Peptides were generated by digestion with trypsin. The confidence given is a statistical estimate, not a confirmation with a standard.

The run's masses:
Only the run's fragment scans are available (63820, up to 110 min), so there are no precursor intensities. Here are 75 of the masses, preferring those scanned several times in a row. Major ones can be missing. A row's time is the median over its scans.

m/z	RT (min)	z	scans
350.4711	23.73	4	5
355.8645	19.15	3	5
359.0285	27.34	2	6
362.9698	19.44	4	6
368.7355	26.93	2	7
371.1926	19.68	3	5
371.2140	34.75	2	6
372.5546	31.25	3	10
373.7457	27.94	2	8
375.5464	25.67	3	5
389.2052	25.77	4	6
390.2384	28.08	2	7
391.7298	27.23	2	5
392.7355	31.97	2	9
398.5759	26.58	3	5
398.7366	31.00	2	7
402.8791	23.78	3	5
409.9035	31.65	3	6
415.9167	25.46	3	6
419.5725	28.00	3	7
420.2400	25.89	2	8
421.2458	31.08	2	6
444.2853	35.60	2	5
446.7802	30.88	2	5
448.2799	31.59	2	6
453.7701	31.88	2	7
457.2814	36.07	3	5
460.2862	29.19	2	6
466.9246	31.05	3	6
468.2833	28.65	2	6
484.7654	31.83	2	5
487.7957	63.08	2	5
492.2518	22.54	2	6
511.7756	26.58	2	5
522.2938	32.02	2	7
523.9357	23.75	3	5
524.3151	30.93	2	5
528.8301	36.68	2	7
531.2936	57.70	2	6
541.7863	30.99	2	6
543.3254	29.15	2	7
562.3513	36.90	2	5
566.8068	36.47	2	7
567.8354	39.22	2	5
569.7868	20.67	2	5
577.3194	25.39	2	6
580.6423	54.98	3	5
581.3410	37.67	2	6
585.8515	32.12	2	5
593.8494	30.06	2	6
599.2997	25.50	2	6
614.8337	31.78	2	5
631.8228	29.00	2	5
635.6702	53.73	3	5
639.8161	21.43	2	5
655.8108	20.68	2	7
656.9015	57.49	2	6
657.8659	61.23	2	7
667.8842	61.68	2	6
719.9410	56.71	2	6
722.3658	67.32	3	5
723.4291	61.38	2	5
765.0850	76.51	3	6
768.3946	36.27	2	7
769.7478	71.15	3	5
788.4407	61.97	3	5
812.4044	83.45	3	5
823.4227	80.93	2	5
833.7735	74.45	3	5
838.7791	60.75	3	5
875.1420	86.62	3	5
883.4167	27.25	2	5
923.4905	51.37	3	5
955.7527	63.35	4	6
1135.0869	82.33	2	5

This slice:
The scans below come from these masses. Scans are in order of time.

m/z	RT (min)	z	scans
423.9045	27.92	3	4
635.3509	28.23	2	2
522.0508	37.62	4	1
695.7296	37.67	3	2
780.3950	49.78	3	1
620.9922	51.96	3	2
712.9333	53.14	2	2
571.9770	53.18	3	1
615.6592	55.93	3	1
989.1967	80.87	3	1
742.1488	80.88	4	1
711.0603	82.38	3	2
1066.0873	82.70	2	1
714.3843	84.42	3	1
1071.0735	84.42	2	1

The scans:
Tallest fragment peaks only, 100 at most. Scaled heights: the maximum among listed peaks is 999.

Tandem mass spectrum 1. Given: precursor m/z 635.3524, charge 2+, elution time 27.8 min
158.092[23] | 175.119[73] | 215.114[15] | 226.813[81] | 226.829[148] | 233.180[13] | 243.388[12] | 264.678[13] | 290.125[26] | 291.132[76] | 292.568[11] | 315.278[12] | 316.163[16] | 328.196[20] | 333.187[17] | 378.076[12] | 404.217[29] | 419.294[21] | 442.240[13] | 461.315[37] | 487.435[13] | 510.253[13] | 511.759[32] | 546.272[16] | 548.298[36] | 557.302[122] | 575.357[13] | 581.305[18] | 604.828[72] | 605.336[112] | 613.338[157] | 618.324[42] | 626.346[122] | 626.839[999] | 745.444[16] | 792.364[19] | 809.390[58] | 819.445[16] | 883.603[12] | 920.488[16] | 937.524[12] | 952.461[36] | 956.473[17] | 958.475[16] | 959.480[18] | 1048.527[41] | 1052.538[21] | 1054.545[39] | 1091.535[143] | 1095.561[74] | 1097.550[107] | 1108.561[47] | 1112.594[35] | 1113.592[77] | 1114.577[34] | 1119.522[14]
Candidate sequences:
1. [TMTpro]-RNNFTTGR | 0.90
Ions assigned:
- y1-NH3, 158.092
- y1, 175.119
- y2-NH3, 215.114
- y3-NH3, 316.163
- y3, 333.187
- b1, 461.315
- b7^2, 548.298
- b2, 575.357
- y5, 581.305
- precursor-H2O^2, 626.346
- precursor-NH3^2, 626.839
- y7-NH3, 792.364
- y7, 809.390
- b4-NH3, 819.445
- b5-NH3, 920.488
- b5, 937.524

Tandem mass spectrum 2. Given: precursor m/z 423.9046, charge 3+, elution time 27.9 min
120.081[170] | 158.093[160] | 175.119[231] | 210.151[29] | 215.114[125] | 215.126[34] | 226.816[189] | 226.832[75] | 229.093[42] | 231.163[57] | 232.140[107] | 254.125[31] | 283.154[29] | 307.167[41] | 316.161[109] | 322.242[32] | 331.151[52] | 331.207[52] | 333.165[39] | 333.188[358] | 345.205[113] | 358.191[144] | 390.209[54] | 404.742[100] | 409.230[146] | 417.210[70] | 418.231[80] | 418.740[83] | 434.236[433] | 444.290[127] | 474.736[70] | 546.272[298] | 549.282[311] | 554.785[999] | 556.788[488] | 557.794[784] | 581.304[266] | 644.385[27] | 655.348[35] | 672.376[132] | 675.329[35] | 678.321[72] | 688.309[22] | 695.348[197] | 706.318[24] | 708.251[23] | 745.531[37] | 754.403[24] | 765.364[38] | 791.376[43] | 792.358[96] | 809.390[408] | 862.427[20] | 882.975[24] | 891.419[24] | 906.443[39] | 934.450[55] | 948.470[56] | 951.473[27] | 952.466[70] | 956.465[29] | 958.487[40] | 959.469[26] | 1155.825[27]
The same neutral mass as scan 1, in a different charge state and at about the same time. Recurring here: scan 1's y1, y3, y5 and y7.
Candidate sequences:
1. [TMTpro]-RNNFTTGR | 0.99
Ions assigned:
- F immonium, 120.081
- y1-NH3, 158.093
- y1, 175.119
- y2-NH3, 215.114
- internal-NN, 229.093
- b1^2, 231.163
- y2, 232.140
- y3-NH3, 316.161
- y3, 333.188
- b3^2, 345.205
- y4-NH3, 417.210
- precursor-NH3^3, 418.231
- b4^2, 418.740
- y4, 434.236
- y5, 581.304
- b3-NH3, 672.376
- y6-NH3, 678.321
- y6, 695.348
- y7-H2O, 791.376
- y7-NH3, 792.358
- y7, 809.390

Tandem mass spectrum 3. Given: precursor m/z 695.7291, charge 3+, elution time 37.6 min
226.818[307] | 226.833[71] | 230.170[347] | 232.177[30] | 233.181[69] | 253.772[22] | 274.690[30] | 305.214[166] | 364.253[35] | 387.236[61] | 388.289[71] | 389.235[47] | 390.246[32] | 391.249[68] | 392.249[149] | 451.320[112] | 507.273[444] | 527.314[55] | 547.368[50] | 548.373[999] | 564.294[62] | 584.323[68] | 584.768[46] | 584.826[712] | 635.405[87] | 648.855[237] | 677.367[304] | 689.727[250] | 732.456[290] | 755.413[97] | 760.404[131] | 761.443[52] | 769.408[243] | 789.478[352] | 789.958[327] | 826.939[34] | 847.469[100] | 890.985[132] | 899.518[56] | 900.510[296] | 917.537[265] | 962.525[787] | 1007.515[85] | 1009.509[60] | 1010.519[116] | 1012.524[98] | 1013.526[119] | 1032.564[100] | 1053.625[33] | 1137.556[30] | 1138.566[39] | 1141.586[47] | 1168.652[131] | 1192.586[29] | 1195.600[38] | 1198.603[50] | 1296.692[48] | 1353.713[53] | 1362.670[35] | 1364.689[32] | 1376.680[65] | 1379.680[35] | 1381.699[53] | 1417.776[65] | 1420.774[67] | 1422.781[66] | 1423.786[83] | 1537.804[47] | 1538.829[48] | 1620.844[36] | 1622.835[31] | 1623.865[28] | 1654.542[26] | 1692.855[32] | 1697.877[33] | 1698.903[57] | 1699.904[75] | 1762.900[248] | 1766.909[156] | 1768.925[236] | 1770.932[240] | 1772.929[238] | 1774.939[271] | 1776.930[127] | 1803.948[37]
Candidate sequences:
1. [TMTpro]-SDGGK[TMTpro]DQGPSPK[TMTpro] | 0.99
Ions assigned:
- y2^2, 274.690
- whole tag, 305.214
- a1, 364.253
- b1, 392.249
- y1, 451.320
- b2, 507.273
- b5^2, 527.314
- y2, 548.373
- b3, 564.294
- b6^2, 584.826
- y3, 635.405
- b7^2, 648.855
- b8^2, 677.367
- precursor-H2O^3, 689.727
- y4, 732.456
- b10-H2O^2, 760.404
- y9^2, 761.443
- b10^2, 769.408
- y5, 789.478
- y10^2, 789.958
- y11^2, 847.469
- y6-H2O, 899.518
- y6-NH3, 900.510
- y6, 917.537
- y7, 1032.564
- b5, 1053.625
- b6, 1168.652
- b7, 1296.692
- b8, 1353.713
- b10, 1537.804

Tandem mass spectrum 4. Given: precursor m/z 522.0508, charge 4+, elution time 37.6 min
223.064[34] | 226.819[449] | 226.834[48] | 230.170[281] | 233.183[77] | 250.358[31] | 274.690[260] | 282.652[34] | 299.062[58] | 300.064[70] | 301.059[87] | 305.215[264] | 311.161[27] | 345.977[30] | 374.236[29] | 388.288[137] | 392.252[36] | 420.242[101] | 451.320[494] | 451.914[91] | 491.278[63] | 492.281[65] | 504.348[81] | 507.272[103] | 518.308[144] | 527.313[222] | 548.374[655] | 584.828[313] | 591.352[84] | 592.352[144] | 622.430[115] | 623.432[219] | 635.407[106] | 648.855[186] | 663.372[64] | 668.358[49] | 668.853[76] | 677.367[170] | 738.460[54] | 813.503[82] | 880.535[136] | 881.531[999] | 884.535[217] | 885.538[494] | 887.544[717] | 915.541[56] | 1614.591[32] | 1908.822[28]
The same neutral mass as scan 3, in a different charge state and at about the same time. Shared peaks include that scan's b5^2, b6^2, b7^2, b8^2, y1, y2, y2^2 and y3.
Candidate sequences:
1. [TMTpro]-SDGGK[TMTpro]DQGPSPK[TMTpro] | 0.99
Ions assigned:
- y2^2, 274.690
- whole tag, 305.215
- y1, 451.320
- b2, 507.272
- b5-H2O^2, 518.308
- b5^2, 527.313
- y2, 548.374
- b6^2, 584.828
- y3, 635.407
- b7^2, 648.855
- b8-H2O^2, 668.358
- b8-NH3^2, 668.853
- b8^2, 677.367

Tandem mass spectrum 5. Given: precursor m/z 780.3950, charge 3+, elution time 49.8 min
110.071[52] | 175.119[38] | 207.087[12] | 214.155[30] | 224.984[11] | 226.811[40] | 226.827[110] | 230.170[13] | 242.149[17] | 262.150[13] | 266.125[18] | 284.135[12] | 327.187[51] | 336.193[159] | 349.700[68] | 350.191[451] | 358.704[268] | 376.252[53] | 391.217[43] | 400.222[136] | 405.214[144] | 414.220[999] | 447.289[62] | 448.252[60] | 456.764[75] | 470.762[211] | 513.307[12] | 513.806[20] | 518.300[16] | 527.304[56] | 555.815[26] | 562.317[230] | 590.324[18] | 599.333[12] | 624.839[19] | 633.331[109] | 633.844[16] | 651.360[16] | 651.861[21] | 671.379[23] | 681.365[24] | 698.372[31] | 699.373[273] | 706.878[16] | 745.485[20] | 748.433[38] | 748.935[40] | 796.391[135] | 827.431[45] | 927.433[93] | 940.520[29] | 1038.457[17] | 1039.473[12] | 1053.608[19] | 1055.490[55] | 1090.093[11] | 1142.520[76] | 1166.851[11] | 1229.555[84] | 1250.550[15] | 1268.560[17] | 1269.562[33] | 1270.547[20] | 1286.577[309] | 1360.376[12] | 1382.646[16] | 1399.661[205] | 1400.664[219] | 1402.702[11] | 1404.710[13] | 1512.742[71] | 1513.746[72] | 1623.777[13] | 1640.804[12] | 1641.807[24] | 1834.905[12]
Candidate sequences:
1. [TMTpro]-AAN[Deamidated]HQIIGSSQMYATAQSR | 0.99
Ions assigned:
- H immonium, 110.071
- y1, 175.119
- internal-QI-CO, 214.155
- internal-QI, 242.149
- y2, 262.150
- internal-HQ, 266.125
- b4^2, 350.191
- b1, 376.252
- b5-H2O^2, 405.214
- b5^2, 414.220
- b2, 447.289
- b6^2, 470.762
- b7-H2O^2, 518.300
- b7^2, 527.304
- b8^2, 555.815
- b3, 562.317
- b9-H2O^2, 590.324
- b9^2, 599.333
- y6, 633.331
- b10-H2O^2, 633.844
- a4, 671.379
- b4-H2O, 681.365
- b4, 699.373
- b11^2, 706.878
- y7, 796.391
- b5, 827.431
- y8, 927.433
- b6, 940.520
- y9-NH3, 1038.457
- b7, 1053.608
- y9, 1055.490
- y10, 1142.520
- y11, 1229.555
- y12-H2O, 1268.560
- y12-NH3, 1269.562
- y12, 1286.577
- y13-NH3, 1382.646
- y13, 1399.661
- y13 13C, 1400.664
- y14, 1512.742
- y14 13C, 1513.746
- y15-NH3, 1623.777
- y15, 1640.804
- y15 13C, 1641.807

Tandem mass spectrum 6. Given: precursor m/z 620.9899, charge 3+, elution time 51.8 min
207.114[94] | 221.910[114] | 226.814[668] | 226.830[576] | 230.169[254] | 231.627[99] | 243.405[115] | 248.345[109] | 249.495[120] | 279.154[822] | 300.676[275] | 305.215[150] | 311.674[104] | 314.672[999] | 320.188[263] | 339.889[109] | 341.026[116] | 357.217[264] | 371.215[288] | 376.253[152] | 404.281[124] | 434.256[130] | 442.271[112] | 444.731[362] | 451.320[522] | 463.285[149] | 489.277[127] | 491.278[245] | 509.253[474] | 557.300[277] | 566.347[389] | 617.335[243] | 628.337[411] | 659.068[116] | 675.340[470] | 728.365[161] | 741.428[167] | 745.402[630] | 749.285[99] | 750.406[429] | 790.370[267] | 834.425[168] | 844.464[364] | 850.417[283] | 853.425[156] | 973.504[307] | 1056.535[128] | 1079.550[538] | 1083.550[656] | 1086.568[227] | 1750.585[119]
Candidate sequences:
1. [TMTpro]-HDALM[Oxidation]EVQQNISR | 0.99
Ions assigned:
- b2^2, 279.154
- whole tag, 305.215
- b3^2, 314.672
- b4^2, 371.215
- b1, 442.271
- b5^2, 444.731
- y4, 489.277
- b6^2, 509.253
- b2, 557.300
- y5, 617.335
- b3, 628.337
- y6-NH3, 728.365
- b4, 741.428
- y7, 844.464
- y8, 973.504
- y9-CH4SO, 1056.535

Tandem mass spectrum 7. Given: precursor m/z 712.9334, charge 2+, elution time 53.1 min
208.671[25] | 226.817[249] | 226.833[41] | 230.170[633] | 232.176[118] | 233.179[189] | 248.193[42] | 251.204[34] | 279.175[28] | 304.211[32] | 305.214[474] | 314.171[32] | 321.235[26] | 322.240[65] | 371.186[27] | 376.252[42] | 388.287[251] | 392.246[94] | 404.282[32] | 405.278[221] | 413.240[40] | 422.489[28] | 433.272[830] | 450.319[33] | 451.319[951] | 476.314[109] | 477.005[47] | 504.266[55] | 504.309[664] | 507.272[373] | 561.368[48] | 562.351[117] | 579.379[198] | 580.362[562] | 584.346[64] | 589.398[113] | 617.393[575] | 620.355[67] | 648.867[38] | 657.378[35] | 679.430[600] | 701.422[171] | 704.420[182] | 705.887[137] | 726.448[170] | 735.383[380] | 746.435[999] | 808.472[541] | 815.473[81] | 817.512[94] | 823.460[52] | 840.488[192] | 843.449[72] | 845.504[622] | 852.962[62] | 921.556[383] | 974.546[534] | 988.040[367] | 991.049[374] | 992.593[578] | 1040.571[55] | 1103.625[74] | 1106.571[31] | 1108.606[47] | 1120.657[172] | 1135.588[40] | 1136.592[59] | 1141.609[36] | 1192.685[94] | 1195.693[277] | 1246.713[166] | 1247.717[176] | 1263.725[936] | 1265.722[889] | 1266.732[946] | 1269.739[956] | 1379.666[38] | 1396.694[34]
Candidate sequences:
1. [TMTpro]-QALEVEK[TMTpro] | 0.99
Ions assigned:
- whole tag, 305.214
- internal-ALE, 314.171
- a1, 405.278
- internal-ALEV, 413.240
- b1, 433.272
- y1, 451.319
- a2, 476.314
- b2, 504.309
- y2-H2O, 562.351
- y2, 580.362
- a3, 589.398
- b3, 617.393
- y3, 679.430
- precursor-NH3^2, 704.420
- b4, 746.435
- y4, 808.472
- a5, 817.512
- b5, 845.504
- y5, 921.556
- b6, 974.546
- y6, 992.593
Looks chimeric with: [TMTpro]-SDIDK[TMTpro]ENFQK[TMTpro]/3 at m/z 712.74, with b2 507.272, y2 579.379, b3 620.355, y3 726.448, b4 735.383, y4 840.488

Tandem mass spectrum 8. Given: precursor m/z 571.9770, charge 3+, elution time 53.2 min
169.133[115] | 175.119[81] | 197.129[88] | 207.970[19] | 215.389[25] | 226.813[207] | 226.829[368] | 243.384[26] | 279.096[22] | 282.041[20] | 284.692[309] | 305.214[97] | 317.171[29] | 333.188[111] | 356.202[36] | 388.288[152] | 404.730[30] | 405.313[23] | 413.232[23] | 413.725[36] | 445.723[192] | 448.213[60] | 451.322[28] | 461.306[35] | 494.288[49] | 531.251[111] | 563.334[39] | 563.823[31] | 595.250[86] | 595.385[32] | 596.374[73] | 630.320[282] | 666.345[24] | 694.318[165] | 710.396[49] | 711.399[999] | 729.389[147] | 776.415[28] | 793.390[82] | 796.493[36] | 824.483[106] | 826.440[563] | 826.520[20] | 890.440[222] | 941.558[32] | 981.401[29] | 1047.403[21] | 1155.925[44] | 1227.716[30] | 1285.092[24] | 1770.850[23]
Candidate sequences:
1. K[TMTpro]YDIPVVM[Oxidation]DSAR | 0.95
Ions assigned:
- internal-PV-CO, 169.133
- y1, 175.119
- internal-PV, 197.129
- internal-YD, 279.096
- whole tag, 305.214
- y3, 333.188
- b3^2, 356.202
- a1, 405.313
- y8-CH4SO^2, 413.725
- y8^2, 445.723
- y4, 448.213
- y5-CH4SO, 531.251
- y5, 595.250
- b2, 596.374
- y6-CH4SO, 630.320
- y6, 694.318
- b3, 711.399
- y7-CH4SO, 729.389
- y7, 793.390
- a4, 796.493
- b4, 824.483
- y8-CH4SO, 826.440
- y8, 890.440

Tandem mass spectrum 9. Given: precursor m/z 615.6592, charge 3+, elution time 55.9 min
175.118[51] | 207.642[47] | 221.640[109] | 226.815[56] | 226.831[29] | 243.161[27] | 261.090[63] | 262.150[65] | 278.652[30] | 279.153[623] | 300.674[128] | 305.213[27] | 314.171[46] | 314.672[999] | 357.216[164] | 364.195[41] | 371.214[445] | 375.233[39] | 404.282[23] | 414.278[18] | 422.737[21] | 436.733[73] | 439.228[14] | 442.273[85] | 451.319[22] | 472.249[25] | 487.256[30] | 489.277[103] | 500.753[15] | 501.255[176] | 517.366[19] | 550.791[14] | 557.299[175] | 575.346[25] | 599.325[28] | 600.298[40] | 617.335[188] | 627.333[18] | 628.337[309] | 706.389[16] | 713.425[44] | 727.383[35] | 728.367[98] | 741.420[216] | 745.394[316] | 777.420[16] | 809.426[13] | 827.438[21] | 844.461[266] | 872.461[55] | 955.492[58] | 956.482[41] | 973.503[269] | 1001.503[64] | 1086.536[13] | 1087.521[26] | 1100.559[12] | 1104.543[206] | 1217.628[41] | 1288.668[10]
Compared with scan 6, the neutral mass is about 15.99 Da lighter. Shared peaks include that scan's b3, b3^2, b4, b4^2, y4, y5, y7 and y8. Shifted by that mass, divided by the ion's charge: that scan's b5^2 to 436.733, b6^2 to 501.255.
Candidate sequences:
1. [TMTpro]-HDALMEVQQNISR | 0.99
Ions assigned:
- y1, 175.118
- b1^2, 221.640
- internal-ME, 261.090
- y2, 262.150
- b2^2, 279.153
- whole tag, 305.213
- b3^2, 314.672
- y6-H2O^2, 364.195
- b4^2, 371.214
- y3, 375.233
- a1, 414.278
- y7^2, 422.737
- b5^2, 436.733
- b1, 442.273
- y4-NH3, 472.249
- y8^2, 487.256
- y4, 489.277
- b6^2, 501.255
- b7^2, 550.791
- b2, 557.299
- y5-H2O, 599.325
- y5, 617.335
- b3, 628.337
- a4, 713.425
- y6-H2O, 727.383
- y6-NH3, 728.367
- b4, 741.420
- y6, 745.394
- y7-NH3, 827.438
- y7, 844.461
- b5, 872.461
- y8-H2O, 955.492
- y8-NH3, 956.482
- y8, 973.503
- b6, 1001.503
- y9-H2O, 1086.536
- y9-NH3, 1087.521
- y9, 1104.543
- y10, 1217.628
- y11, 1288.668

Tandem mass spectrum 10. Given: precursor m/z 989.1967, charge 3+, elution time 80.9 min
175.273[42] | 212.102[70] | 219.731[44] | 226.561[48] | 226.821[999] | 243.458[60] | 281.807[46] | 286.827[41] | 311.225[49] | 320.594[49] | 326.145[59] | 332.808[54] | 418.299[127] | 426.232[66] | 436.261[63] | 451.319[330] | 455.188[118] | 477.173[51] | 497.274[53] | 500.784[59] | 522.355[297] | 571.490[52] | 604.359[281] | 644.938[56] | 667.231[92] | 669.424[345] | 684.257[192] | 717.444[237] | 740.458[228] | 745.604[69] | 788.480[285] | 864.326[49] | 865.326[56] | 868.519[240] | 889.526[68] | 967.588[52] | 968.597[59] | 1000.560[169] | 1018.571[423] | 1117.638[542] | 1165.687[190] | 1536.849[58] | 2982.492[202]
Candidate sequences:
1. [TMTpro]-IADLATEVPNNENDPTVQAFAK[TMTpro] | 0.99
Ions assigned:
- internal-PN, 212.102
- internal-PNN, 326.145
- b1, 418.299
- internal-PTVQ, 426.232
- y1, 451.319
- internal-PNNE, 455.188
- internal-PTVQA, 497.274
- y2, 522.355
- b3, 604.359
- y3, 669.424
- internal-PNNEND, 684.257
- b4, 717.444
- y4, 740.458
- b5, 788.480
- y5, 868.519
- b6, 889.526
- y6, 967.588
- y6 13C, 968.597
- b7-H2O, 1000.560
- b7, 1018.571
- b8, 1117.638
- y8, 1165.687

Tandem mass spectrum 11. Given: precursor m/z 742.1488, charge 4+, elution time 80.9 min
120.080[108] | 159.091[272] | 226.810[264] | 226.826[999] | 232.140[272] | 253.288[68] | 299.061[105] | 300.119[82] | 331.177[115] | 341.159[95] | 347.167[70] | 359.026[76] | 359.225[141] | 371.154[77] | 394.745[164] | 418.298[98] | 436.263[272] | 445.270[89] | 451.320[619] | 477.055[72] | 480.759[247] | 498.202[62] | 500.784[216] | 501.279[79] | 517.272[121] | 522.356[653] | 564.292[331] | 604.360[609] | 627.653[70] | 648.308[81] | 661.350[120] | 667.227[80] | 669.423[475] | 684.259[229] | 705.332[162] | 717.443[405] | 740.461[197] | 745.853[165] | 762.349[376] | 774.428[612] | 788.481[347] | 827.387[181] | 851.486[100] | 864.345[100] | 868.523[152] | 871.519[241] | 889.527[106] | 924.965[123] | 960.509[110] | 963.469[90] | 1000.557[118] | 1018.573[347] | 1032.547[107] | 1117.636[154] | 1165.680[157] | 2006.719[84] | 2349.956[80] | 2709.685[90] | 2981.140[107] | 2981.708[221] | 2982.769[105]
The same neutral mass as scan 10, at another charge and at about the same time. The peaks in common include that scan's b7, b8, y1, y2, y3, y4, y5 and y8.
Candidate sequences:
1. [TMTpro]-IADLATEVPNNENDPTVQAFAK[TMTpro] | 0.99
Ions assigned:
- F immonium, 120.080
- internal-QAF, 347.167
- b1, 418.298
- y1, 451.320
- y2, 522.356
- b3, 604.360
- y3, 669.423
- internal-PNNEND, 684.259
- b4, 717.443
- y4, 740.461
- b5, 788.481
- y5-NH3, 851.486
- y5, 868.523
- b6-H2O, 871.519
- b6, 889.527
- y14^2, 924.965
- b7-H2O, 1000.557
- b7, 1018.573
- b8, 1117.636
- y8, 1165.680

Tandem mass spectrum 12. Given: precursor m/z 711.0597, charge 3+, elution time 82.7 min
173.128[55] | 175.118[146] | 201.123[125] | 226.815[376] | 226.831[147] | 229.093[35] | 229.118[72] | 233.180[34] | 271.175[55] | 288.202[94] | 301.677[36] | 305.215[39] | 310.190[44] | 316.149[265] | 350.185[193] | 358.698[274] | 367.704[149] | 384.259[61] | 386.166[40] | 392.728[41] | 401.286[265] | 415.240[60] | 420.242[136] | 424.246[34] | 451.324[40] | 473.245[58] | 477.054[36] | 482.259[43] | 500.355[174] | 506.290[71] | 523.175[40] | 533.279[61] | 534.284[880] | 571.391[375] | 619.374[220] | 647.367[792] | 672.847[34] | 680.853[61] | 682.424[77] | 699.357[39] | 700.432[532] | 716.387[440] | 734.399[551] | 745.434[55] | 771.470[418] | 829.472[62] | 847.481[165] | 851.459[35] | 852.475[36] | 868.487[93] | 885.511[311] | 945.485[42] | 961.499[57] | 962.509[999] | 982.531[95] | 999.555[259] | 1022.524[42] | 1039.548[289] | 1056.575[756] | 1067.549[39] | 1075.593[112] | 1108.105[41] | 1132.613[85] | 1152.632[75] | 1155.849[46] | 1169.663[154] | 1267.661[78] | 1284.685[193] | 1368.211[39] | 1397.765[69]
Candidate sequences:
1. [TMTpro]-DNISLDLGNNAEAVILR | 0.99
Ions assigned:
- internal-IS-CO, 173.128
- y1, 175.118
- internal-IS, 201.123
- internal-NN, 229.093
- internal-LD, 229.118
- y2-NH3, 271.175
- y2, 288.202
- whole tag, 305.215
- internal-SLD, 316.149
- y3-NH3, 384.259
- internal-NAEA, 386.166
- y3, 401.286
- b1, 420.242
- y4, 500.355
- a2, 506.290
- b2, 534.284
- y5, 571.391
- a3, 619.374
- b3, 647.367
- y6-H2O, 682.424
- y6, 700.432
- b4-H2O, 716.387
- b4, 734.399
- y7, 771.470
- b5-H2O, 829.472
- b5, 847.481
- y8-NH3, 868.487
- y8, 885.511
- b6-NH3, 945.485
- b6, 962.509
- y9-NH3, 982.531
- y9, 999.555
- y10-NH3, 1039.548
- y10, 1056.575
- b7, 1075.593
- b8, 1132.613
- y11-NH3, 1152.632
- y11, 1169.663
- y12-NH3, 1267.661
- y12, 1284.685
- y13, 1397.765

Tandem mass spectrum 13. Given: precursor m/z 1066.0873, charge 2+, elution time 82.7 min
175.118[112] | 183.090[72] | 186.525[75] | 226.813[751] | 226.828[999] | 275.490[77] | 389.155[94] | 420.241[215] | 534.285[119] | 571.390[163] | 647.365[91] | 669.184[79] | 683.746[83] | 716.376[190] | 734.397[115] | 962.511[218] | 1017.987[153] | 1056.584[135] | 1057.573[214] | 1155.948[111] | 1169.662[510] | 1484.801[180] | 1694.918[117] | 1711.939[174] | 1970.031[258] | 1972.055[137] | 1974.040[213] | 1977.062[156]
The same neutral mass as scan 12, at another charge and at about the same time. Shared peaks include scan 12's b2, b3, b4, b6, y1, y5, y10 and y11.
Candidate sequences:
1. [TMTpro]-DNISLDLGNNAEAVILR | 0.99
Ions assigned:
- y1, 175.118
- b1, 420.241
- b2, 534.285
- y5, 571.390
- b3, 647.365
- b4, 734.397
- b6, 962.511
- y10, 1056.584
- precursor-NH3^2, 1057.573
- y11, 1169.662
- y14, 1484.801
- y16-NH3, 1694.918
- y16, 1711.939

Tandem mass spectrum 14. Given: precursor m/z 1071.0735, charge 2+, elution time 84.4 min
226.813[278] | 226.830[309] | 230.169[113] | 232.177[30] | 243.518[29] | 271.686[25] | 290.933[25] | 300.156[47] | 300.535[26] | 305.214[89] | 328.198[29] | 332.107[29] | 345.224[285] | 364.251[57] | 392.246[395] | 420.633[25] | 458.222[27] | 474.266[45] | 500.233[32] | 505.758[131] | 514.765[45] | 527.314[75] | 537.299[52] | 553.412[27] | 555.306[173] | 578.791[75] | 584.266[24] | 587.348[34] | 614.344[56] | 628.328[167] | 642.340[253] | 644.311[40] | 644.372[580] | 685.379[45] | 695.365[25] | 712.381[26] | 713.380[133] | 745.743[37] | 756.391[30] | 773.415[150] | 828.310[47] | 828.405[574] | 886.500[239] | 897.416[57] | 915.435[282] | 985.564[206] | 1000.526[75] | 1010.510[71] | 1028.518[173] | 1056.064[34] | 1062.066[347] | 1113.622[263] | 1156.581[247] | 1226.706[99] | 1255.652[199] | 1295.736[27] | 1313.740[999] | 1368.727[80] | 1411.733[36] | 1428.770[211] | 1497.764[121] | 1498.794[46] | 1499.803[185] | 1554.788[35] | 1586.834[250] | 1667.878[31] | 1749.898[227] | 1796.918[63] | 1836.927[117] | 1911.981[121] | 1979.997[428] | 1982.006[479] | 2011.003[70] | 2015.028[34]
Candidate sequences:
1. [TMTpro]-SYSADSIQVLEGLEAVR | 0.99
Ions assigned:
- internal-LEG, 300.156
- whole tag, 305.214
- y3-NH3, 328.198
- y3, 345.224
- a1, 364.251
- b1, 392.246
- y4, 474.266
- a2, 527.314
- b2-H2O, 537.299
- b2, 555.306
- y5, 587.348
- a3, 614.344
- b3, 642.340
- y6, 644.372
- a4, 685.379
- b4-H2O, 695.365
- b4, 713.380
- y7-NH3, 756.391
- y7, 773.415
- b5, 828.405
- y8, 886.500
- b6, 915.435
- y9, 985.564
- a7, 1000.526
- b7-H2O, 1010.510
- b7, 1028.518
- precursor-H2O^2, 1062.066
- y10, 1113.622
- b8, 1156.581
- y11, 1226.706
- b9, 1255.652
- y12-H2O, 1295.736
- y12, 1313.740
- b10, 1368.727
- y13-NH3, 1411.733
- y13, 1428.770
- b11, 1497.764
- y14, 1499.803
- b12, 1554.788
- y15, 1586.834
- b13, 1667.878
- y16, 1749.898
- b14, 1796.918

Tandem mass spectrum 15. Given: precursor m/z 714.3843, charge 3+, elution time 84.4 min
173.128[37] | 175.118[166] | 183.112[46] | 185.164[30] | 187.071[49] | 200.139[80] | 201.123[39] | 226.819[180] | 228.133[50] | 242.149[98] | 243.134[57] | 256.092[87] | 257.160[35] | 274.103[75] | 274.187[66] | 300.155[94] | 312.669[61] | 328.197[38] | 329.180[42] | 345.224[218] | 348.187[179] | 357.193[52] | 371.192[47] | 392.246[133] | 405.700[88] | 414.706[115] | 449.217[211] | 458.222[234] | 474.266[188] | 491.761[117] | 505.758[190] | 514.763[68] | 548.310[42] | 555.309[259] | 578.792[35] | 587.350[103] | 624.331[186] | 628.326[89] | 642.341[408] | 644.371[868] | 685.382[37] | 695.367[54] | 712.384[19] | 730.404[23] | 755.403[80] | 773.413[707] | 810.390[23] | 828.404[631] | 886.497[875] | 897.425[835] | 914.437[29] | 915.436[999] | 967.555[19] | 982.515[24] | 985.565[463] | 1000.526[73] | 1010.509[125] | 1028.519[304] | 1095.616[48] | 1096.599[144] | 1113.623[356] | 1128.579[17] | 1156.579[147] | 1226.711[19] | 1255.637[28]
The same neutral mass as scan 14, in a different charge state and at about the same time. Recurring here: scan 14's y4, y5, y6, y7, y8, y9, y10 and y11.
Candidate sequences:
1. [TMTpro]-SYSADSIQVLEGLEAVR | 0.99
Ions assigned:
- internal-SI-CO, 173.128
- y1, 175.118
- internal-SI-H2O, 183.112
- internal-AD, 187.071
- internal-QV-CO, 200.139
- internal-SI, 201.123
- internal-QV, 228.133
- internal-IQ, 242.149
- internal-LE, 243.134
- internal-SAD-H2O, 256.092
- y2-NH3, 257.160
- internal-SAD, 274.103
- y2, 274.187
- internal-LEG, 300.155
- y3-NH3, 328.197
- internal-SIQ, 329.180
- y3, 345.224
- internal-GLEA, 371.192
- b1, 392.246
- y4, 474.266
- y10-H2O^2, 548.310
- b2, 555.309
- y5, 587.350
- b3-H2O, 624.331
- b3, 642.341
- y6, 644.371
- b4-H2O, 695.367
- y7-H2O, 755.403
- y7, 773.413
- b5-H2O, 810.390
- b5, 828.404
- y8, 886.497
- b6-H2O, 897.425
- b6, 915.436
- y9-H2O, 967.555
- y9, 985.565
- a7, 1000.526
- b7-H2O, 1010.509
- b7, 1028.519
- y10-H2O, 1095.616
- y10-NH3, 1096.599
- y10, 1113.623
- a8, 1128.579
- b8, 1156.579
- y11, 1226.711
- b9, 1255.637

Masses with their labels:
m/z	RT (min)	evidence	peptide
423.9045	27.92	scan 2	[TMTpro]-RNNFTTGR
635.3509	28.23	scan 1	[TMTpro]-RNNFTTGR
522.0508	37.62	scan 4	[TMTpro]-SDGGK[TMTpro]DQGPSPK[TMTpro]
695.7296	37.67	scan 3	[TMTpro]-SDGGK[TMTpro]DQGPSPK[TMTpro]
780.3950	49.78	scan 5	[TMTpro]-AAN[Deamidated]HQIIGSSQMYATAQSR
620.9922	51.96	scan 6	[TMTpro]-HDALM[Oxidation]EVQQNISR
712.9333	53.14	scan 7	[TMTpro]-QALEVEK[TMTpro]
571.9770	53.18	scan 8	K[TMTpro]YDIPVVM[Oxidation]DSAR
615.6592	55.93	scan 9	[TMTpro]-HDALMEVQQNISR
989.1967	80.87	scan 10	[TMTpro]-IADLATEVPNNENDPTVQAFAK[TMTpro]
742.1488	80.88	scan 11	[TMTpro]-IADLATEVPNNENDPTVQAFAK[TMTpro]
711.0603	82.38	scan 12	[TMTpro]-DNISLDLGNNAEAVILR
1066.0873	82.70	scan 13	[TMTpro]-DNISLDLGNNAEAVILR
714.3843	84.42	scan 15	[TMTpro]-SYSADSIQVLEGLEAVR
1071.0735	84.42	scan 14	[TMTpro]-SYSADSIQVLEGLEAVR